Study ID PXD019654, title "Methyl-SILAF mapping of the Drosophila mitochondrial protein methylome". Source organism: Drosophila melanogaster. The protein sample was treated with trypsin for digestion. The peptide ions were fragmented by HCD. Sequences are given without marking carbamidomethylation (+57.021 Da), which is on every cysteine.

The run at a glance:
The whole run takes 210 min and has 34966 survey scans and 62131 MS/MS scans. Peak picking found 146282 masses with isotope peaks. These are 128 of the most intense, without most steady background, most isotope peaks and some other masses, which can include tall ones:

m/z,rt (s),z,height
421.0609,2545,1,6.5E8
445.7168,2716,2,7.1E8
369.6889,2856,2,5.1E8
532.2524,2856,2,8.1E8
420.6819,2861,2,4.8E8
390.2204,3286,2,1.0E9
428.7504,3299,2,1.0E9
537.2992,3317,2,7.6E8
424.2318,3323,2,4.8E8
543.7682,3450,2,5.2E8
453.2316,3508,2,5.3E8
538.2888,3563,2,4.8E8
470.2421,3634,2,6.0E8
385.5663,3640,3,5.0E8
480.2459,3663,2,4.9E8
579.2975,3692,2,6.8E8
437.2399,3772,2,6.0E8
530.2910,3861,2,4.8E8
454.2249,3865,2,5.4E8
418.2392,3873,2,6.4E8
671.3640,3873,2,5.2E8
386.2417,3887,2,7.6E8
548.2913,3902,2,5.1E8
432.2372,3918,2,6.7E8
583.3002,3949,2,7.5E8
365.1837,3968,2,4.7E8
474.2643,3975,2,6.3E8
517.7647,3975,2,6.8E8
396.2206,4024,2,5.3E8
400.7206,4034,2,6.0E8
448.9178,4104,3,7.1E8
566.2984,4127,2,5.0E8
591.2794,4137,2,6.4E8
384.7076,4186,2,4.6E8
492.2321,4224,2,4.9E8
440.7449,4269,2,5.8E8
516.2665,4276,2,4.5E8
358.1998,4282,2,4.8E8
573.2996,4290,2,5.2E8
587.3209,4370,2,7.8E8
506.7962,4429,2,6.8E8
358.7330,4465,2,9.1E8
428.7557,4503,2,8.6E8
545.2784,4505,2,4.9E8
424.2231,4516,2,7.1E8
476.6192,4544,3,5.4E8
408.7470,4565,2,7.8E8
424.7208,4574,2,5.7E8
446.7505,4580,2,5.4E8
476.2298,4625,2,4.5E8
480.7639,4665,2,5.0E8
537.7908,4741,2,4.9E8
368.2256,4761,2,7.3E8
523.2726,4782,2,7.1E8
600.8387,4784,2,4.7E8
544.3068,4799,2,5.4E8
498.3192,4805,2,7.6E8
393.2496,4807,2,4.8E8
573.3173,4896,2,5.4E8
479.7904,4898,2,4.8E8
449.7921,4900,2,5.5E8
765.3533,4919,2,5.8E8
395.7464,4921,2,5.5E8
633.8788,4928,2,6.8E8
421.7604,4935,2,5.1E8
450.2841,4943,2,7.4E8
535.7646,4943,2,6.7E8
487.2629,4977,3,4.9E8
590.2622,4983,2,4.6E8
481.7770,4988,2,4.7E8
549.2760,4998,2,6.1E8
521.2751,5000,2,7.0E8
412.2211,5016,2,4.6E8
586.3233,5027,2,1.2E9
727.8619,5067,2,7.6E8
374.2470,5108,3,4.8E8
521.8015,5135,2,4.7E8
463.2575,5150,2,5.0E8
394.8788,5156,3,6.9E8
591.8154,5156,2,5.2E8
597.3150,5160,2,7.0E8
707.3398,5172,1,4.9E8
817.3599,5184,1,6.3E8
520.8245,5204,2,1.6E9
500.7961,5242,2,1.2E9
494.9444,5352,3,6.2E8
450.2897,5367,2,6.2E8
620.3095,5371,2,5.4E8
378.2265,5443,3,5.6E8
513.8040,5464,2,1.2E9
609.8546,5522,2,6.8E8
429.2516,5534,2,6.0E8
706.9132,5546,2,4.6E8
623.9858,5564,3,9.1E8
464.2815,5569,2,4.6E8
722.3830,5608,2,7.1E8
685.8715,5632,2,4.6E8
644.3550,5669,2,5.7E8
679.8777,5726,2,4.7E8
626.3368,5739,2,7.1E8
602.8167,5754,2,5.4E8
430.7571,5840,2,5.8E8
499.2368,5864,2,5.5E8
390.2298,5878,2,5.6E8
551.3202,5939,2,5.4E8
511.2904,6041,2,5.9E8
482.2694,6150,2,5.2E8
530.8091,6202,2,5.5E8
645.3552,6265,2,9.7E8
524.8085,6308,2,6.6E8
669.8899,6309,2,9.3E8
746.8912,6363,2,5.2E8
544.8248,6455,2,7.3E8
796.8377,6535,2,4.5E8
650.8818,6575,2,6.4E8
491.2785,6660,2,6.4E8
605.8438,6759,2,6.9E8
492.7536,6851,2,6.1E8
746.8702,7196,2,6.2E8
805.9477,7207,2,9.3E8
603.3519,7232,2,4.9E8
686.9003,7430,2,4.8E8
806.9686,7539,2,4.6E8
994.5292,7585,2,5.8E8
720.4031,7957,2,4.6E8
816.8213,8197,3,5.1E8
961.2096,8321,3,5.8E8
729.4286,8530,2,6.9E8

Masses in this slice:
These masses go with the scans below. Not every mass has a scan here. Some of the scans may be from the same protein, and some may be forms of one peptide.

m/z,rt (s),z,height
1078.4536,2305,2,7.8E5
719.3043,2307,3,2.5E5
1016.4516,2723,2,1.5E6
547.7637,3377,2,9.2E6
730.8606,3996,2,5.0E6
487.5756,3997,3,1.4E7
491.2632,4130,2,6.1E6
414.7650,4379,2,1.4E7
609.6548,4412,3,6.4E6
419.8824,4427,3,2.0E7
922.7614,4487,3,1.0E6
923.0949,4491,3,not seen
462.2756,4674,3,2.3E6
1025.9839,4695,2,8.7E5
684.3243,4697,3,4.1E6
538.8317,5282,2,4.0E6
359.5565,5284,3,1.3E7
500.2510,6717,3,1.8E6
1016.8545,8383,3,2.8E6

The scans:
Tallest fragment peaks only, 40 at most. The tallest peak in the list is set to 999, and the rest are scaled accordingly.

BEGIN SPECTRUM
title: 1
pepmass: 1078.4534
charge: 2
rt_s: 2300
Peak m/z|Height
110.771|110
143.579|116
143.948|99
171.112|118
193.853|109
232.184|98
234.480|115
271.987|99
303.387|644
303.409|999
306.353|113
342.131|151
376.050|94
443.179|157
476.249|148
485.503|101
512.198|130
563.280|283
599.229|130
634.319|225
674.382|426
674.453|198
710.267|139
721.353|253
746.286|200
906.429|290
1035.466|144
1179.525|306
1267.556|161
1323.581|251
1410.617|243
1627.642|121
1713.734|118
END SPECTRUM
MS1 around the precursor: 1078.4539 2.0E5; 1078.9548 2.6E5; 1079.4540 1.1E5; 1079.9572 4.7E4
Fragment matches: {"1179.525": "y15", "906.429": "y12", "563.280": "y7", "721.353": "y9", "1323.581": "y17", "1410.617": "y18", "634.319": "y8", "746.286": "b7", "443.179": "b4", "342.131": "int(PED)", "476.249": "y6", "1035.466": "y13", "512.198": "b5-H2O", "599.229": "b6-H2O", "171.112": "a2", "1713.734": "y21"}
Match: TPEDSSESGSGSEGGASASGGSGAK
Certainty: 0.90

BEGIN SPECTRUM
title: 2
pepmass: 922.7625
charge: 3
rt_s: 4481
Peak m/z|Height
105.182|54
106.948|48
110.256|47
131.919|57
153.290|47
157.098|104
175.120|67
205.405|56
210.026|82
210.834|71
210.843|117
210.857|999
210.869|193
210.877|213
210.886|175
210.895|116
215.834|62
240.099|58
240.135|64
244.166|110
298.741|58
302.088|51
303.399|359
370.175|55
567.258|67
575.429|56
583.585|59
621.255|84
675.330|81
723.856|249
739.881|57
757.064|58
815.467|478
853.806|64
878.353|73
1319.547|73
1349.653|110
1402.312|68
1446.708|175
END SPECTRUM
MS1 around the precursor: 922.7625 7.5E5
Fragment matches: {"723.856": "y14(2+)", "1446.708": "y14", "244.166": "y2", "1349.653": "y13", "157.098": "a2", "675.330": "y13(2+)", "567.258": "b8-H2O", "370.175": "b5"}
Match: SPGGAAGSGASSTSGADPPGGGSDKFLSCPK with an M+2 precursor
Certainty: 0.60

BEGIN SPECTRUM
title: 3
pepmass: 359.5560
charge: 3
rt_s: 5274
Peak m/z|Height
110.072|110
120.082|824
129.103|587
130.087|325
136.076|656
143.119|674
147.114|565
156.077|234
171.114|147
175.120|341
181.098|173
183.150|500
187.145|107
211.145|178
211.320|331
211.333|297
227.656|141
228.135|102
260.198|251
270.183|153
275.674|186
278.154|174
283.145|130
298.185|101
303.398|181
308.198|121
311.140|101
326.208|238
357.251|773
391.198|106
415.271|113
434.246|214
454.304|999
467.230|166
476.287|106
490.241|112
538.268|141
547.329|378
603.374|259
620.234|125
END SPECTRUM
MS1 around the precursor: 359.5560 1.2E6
Fragment matches: {"454.304": "y4", "120.082": "F immonium", "357.251": "y3", "136.076": "Y immonium", "129.103": "y1-H2O", "147.114": "y1", "130.087": "y1-NH3", "260.198": "y2", "227.656": "y4(2+)", "308.198": "int(PPI)"}
Match: LKYFAPPIK
Certainty: 0.98

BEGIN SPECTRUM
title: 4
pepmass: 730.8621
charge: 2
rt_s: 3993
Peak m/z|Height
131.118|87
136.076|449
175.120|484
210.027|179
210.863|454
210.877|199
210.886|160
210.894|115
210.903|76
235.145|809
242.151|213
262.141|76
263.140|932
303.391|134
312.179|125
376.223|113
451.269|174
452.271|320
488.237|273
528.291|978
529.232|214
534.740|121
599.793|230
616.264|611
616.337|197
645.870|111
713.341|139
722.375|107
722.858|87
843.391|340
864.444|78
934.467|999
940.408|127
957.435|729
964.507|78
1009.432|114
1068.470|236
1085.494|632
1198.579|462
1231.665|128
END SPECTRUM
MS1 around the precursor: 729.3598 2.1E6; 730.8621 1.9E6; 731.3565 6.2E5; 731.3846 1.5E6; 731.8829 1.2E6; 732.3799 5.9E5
Fragment matches: {"263.140": "b2", "235.145": "a2", "957.435": "y8", "1085.494": "y9", "616.264": "y5", "175.120": "y1", "1198.579": "y10", "136.076": "Y immonium", "843.391": "y7", "1068.470": "y9-NH3", "599.793": "y10(2+)", "529.232": "y4", "242.151": "int(IQ)", "940.408": "y8-NH3", "312.179": "y2", "534.740": "y9-NH3(2+)", "376.223": "b3"}
Match: YVIQNNLSGCHR
Certainty: 0.99

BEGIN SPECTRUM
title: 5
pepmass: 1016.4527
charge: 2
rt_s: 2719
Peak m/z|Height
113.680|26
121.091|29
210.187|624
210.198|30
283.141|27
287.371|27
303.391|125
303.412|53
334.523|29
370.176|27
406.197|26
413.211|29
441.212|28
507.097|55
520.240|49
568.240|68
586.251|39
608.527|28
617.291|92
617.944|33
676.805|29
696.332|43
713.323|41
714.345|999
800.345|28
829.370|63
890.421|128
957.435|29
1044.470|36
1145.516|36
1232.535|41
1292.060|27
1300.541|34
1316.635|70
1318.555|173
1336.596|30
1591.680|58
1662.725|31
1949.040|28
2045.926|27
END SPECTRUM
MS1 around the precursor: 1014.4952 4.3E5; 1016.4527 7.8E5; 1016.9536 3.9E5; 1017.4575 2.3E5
Fragment matches: {"714.345": "y8", "1318.555": "b17", "617.291": "y7", "829.370": "y9", "1591.680": "y19", "520.240": "y6", "696.332": "y8-H2O", "1232.535": "y14", "713.323": "b10", "1044.470": "y12", "1145.516": "y13", "1300.541": "b17-H2O", "1662.725": "y20", "957.435": "y11", "441.212": "b6", "800.345": "b11", "370.176": "b5", "283.141": "int(PGGA)", "406.197": "y4"}
Match: SPGGAAGSGASSTSGADPPGGGSDK
Certainty: 0.99

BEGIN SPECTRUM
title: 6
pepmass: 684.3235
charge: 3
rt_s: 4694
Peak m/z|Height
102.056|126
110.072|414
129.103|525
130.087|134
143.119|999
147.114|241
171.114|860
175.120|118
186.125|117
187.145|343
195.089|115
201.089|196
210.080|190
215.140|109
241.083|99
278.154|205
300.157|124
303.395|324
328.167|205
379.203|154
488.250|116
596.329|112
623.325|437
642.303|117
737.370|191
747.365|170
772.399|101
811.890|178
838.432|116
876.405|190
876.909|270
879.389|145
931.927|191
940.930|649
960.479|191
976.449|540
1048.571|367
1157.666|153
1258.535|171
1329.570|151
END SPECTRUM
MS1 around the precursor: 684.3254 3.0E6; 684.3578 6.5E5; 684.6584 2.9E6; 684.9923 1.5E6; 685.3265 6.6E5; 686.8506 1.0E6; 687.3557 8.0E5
Fragment matches: {"143.119": "a2", "171.114": "b2", "940.930": "y15(2+)", "976.449": "y16(2+)", "129.103": "y1-H2O", "623.325": "y5", "876.909": "y14(2+) isotope", "147.114": "y1", "278.154": "y2", "201.089": "int(AE)", "931.927": "y15-H2O(2+)", "737.370": "y6", "876.405": "y14(2+)", "811.890": "y13(2+)", "747.365": "y12(2+)", "379.203": "y3", "130.087": "y1-NH3", "102.056": "E immonium", "300.157": "b3"}
Match: VAEEEQTRQNENPFTMK
Certainty: 0.99

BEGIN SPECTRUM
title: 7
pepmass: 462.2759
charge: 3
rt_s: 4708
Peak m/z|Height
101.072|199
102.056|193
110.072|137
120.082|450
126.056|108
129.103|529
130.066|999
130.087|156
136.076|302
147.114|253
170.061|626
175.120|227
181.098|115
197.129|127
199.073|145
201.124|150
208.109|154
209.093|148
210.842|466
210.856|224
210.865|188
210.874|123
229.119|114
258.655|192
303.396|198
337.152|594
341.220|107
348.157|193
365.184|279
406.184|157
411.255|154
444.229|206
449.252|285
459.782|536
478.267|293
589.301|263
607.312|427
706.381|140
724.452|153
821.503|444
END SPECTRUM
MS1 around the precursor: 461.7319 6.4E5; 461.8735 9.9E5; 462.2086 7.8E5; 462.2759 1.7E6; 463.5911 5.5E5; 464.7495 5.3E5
Fragment matches: {"337.152": "b3-NH3", "459.782": "y8(2+)", "129.103": "y1-H2O", "821.503": "y7", "449.252": "b4-H2O", "147.114": "y1", "101.072": "a1", "130.087": "y1-NH3", "208.109": "b2-H2O", "411.255": "y7(2+)", "724.452": "y6", "209.093": "b2-NH3", "341.220": "y3"}
Match: QPQLPPNIRPPK
Certainty: 0.90

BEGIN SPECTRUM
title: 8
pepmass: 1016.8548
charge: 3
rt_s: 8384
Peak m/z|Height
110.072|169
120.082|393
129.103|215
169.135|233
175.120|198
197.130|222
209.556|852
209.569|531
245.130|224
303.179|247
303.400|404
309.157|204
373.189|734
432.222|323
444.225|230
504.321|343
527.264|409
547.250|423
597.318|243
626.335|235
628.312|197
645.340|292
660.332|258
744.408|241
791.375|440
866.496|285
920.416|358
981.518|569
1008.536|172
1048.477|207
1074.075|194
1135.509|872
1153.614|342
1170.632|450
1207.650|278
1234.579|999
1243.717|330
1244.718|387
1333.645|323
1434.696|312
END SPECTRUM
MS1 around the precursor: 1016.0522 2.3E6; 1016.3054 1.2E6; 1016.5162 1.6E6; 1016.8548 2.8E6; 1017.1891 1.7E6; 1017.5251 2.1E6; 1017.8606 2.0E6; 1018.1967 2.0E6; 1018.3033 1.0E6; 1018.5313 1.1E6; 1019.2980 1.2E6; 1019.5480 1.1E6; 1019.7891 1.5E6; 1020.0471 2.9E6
Fragment matches: {"1234.579": "y10", "1135.509": "y9", "373.189": "int(PFQ)", "1170.632": "b10", "791.375": "y6", "547.250": "y4", "120.082": "F immonium", "920.416": "y7", "1153.614": "b10-NH3", "1333.645": "y11", "432.222": "y3", "1434.696": "y12", "645.340": "b5", "660.332": "y5", "303.179": "y2", "744.408": "b6", "444.225": "int(PFQA)", "245.130": "int(PF)", "1048.477": "y8", "175.120": "y1", "628.312": "b5-NH3"}
Match: QFLQQVANQLPFQATVVSQEMLDEQR with an M+1 precursor
Certainty: 0.98

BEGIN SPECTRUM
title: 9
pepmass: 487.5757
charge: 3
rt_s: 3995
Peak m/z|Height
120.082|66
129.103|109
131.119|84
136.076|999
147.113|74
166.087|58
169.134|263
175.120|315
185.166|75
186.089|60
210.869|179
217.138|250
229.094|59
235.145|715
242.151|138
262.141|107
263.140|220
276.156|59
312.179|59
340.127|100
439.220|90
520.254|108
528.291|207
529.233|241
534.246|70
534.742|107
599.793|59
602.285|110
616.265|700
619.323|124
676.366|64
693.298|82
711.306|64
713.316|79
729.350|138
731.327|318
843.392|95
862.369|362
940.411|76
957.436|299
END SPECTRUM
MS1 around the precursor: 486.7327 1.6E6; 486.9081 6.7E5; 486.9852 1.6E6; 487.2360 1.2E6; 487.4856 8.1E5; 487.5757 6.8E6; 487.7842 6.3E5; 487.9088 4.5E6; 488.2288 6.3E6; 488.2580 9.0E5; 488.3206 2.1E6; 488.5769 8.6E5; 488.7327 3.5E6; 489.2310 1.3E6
The same neutral mass as scan 4, in a different charge state and at about the same time. Shared peaks include scan 4's b2, y1, y2, y4, y5, y7, y8 and y10(2+).
Fragment matches: {"136.076": "Y immonium", "235.145": "a2", "616.265": "y5", "175.120": "y1", "957.436": "y8", "529.233": "y4", "263.140": "b2", "729.350": "y6", "242.151": "int(IQ)", "534.742": "y9-NH3(2+)", "843.392": "y7", "940.411": "y8-NH3", "534.246": "y9-H2O(2+)", "312.179": "y2", "229.094": "int(NN)", "599.793": "y10(2+)"}
Match: YVIQNNLSGCHR
Certainty: 0.99

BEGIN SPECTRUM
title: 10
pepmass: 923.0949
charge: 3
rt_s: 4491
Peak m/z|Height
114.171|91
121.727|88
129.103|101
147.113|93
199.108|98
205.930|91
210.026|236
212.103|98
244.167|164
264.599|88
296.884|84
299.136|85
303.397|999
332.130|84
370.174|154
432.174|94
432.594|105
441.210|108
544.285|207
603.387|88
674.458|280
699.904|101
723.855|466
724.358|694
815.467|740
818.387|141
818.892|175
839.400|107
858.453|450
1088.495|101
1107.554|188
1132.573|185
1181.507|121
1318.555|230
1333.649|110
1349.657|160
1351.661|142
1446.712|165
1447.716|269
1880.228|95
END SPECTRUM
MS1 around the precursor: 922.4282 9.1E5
Fragment matches: {"724.358": "y14(2+) isotope", "723.855": "y14(2+)", "1447.716": "y14 isotope", "1318.555": "b17", "1446.712": "y14", "244.167": "y2", "1349.657": "y13", "370.174": "b5", "441.210": "b6", "129.103": "y1-H2O", "212.103": "int(PGG)", "147.113": "y1", "299.136": "b4"}
Match: SPGGAAGSGASSTSGADPPGGGSDKFLSCPK with an M+3 precursor
Certainty: 0.60

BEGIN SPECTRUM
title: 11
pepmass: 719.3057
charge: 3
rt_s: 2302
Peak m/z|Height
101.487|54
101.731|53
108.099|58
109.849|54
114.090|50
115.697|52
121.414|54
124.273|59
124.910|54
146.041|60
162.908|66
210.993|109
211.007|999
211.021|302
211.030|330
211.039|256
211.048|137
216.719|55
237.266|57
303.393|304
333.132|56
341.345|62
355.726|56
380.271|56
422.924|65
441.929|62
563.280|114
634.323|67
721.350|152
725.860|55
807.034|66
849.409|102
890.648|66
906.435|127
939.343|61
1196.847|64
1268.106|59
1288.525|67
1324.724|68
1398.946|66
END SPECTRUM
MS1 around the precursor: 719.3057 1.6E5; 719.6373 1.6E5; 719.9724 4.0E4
Same neutral mass as scan 1, at another charge and at about the same time. Recurring here: scan 1's y7, y8, y9 and y12.
Fragment matches: {"721.350": "y9", "906.435": "y12", "563.280": "y7", "849.409": "y11", "634.323": "y8"}
Match: TPEDSSESGSGSEGGASASGGSGAK
Certainty: 0.60

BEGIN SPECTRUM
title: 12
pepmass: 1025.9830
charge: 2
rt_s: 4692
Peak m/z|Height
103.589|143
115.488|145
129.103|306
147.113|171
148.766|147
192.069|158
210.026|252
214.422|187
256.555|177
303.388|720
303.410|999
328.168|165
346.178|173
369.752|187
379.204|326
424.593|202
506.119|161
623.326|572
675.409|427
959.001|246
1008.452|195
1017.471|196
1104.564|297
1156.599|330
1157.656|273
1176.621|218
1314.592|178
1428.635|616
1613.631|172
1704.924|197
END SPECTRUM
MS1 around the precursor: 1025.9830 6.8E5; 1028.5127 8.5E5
Same neutral mass as scan 6, at another charge and at about the same time. The peaks in common include that scan's y1, y3 and y5.
Fragment matches: {"1428.635": "b12", "623.326": "y5", "379.204": "y3", "129.103": "y1-H2O", "1017.471": "p-NH3(2+)", "1314.592": "b11", "346.178": "int(PFT)", "147.113": "y1", "328.168": "int(PFT-H2O)"}
Match: VAEEEQTRQNENPFTMK
Certainty: 0.90

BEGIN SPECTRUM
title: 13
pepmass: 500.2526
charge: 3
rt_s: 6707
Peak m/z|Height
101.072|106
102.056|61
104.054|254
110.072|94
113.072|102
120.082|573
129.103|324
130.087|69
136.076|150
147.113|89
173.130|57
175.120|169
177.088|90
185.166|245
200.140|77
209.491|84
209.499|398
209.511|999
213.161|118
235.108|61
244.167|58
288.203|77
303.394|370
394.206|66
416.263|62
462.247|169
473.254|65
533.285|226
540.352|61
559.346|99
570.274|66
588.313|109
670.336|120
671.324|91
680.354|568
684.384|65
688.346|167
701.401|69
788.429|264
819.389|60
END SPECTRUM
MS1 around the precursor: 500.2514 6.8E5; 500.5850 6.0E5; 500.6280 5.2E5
Fragment matches: {"120.082": "F immonium", "680.354": "y5", "104.054": "M immonium", "533.285": "y4", "175.120": "y1", "462.247": "y3", "688.346": "b6", "670.336": "b6-H2O", "671.324": "b6-NH3", "570.274": "b5-NH3", "473.254": "b4", "819.389": "b7"}
Match: KMNVNTMFATWR
Certainty: 0.99

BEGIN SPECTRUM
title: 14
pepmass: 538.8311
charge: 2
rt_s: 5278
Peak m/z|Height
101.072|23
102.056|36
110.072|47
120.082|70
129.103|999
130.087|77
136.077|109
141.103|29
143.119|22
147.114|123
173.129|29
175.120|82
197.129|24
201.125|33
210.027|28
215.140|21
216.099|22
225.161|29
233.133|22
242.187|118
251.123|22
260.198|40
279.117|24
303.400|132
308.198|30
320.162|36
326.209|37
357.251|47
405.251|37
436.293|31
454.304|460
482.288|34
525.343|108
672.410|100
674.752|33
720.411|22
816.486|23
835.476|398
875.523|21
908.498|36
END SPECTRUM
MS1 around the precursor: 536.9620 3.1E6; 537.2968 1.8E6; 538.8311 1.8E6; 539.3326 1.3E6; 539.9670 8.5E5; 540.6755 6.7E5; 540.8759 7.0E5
The same neutral mass as scan 3, in a different charge state and at about the same time. Shared peaks include scan 3's y1, y2, y3 and y4.
Fragment matches: {"129.103": "y1-H2O", "454.304": "y4", "835.476": "y7", "147.114": "y1", "242.187": "b2", "136.077": "Y immonium", "525.343": "y5", "672.410": "y6", "130.087": "y1-NH3", "120.082": "F immonium", "357.251": "y3", "260.198": "y2", "405.251": "b3", "482.288": "y8(2+)", "436.293": "y4-H2O", "308.198": "int(PPI)", "225.161": "b2-NH3", "720.411": "b6"}
Match: LKYFAPPIK
Certainty: 0.99

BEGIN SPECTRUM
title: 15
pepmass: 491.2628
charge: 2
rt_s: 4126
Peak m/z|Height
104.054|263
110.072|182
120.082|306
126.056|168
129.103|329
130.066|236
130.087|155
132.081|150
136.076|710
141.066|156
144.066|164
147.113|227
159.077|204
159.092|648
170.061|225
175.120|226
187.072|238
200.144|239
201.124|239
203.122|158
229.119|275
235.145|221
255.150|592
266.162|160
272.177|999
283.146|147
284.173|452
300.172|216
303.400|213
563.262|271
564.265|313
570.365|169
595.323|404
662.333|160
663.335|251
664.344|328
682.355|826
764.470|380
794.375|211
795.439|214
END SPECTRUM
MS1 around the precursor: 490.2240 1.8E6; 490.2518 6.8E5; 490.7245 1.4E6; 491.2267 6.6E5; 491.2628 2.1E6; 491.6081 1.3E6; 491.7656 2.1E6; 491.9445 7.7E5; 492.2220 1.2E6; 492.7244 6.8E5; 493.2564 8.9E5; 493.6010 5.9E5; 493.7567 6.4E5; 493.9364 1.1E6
Fragment matches: {"272.177": "a2", "682.355": "y6", "159.092": "W immonium", "284.173": "y2", "595.323": "y5", "129.103": "y1-H2O", "664.344": "y6-H2O", "147.113": "y1", "300.172": "b2", "795.439": "y7", "110.072": "H immonium", "266.162": "y2-H2O", "130.087": "y1-NH3"}
Match: WLSPVDHK
Certainty: 0.99

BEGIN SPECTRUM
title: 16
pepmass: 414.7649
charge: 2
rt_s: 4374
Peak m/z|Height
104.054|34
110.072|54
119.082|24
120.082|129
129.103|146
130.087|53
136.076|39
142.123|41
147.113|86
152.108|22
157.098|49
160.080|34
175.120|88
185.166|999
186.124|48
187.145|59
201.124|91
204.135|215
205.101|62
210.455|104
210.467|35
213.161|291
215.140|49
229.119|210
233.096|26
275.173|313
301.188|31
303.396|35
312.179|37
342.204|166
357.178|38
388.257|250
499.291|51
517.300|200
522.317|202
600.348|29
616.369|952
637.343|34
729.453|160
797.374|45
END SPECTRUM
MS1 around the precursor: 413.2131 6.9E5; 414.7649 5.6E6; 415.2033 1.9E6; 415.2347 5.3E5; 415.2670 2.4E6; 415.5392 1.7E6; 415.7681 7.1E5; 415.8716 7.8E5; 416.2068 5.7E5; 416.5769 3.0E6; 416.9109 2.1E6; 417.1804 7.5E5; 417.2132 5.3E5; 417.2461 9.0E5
Fragment matches: {"185.166": "a2", "616.369": "y6", "275.173": "y3", "213.161": "b2", "388.257": "y4", "204.135": "y2", "229.119": "int(VE)", "517.300": "y5", "342.204": "int(IVE)", "729.453": "y7", "129.103": "y1-H2O", "201.124": "int(VE-CO)", "147.113": "y1", "130.087": "y1-NH3", "499.291": "y5-H2O", "186.124": "y2-H2O"}
Match: VIVEIAGK
Certainty: 0.99

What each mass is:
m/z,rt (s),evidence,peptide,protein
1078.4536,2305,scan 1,TPEDSSESGSGSEGGASASGGSGAK,ClpX
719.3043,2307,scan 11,TPEDSSESGSGSEGGASASGGSGAK (uncertain),"ClpX, if the peptide is right"
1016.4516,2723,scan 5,SPGGAAGSGASSTSGADPPGGGSDK,ClpX
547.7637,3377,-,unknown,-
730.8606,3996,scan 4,YVIQNNLSGCHR,mRpL16
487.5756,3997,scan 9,YVIQNNLSGCHR,mRpL16
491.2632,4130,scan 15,WLSPVDHK,mRpL16
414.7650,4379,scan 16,VIVEIAGK,mRpL16
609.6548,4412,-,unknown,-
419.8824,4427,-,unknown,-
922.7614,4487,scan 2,SPGGAAGSGASSTSGADPPGGGSDKFLSCPK with an M+2 precursor (uncertain),"ClpX, if the peptide is right"
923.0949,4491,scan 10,SPGGAAGSGASSTSGADPPGGGSDKFLSCPK with an M+3 precursor (uncertain),"ClpX, if the peptide is right"
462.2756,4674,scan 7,QPQLPPNIRPPK,mRpL16
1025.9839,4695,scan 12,VAEEEQTRQNENPFTMK,mRpL16
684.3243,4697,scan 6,VAEEEQTRQNENPFTMK,mRpL16
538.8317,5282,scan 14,LKYFAPPIK,mRpL16
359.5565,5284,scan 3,LKYFAPPIK,mRpL16
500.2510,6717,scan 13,KMNVNTMFATWR,mRpL16
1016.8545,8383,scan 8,QFLQQVANQLPFQATVVSQEMLDEQR with an M+1 precursor,mRpL16

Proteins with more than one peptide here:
- Scans 1 and 5: 2 peptides of Caseinolytic protease chaperone subunit, isoform C (ClpX, A0A0B4LID7). These scans cover residues 84-133 of its 679 residues. Scans 2, 10 and 11 may belong here too.
- Scans 3, 4, 6, 7, 8, 9, 12, 13, 14, 15 and 16: 8 peptides of Large ribosomal subunit protein uL16m (mRpL16, O46082). These scans cover residues 39-47, 65-76, 124-135, 171-178 and 186-248 of its 254 residues.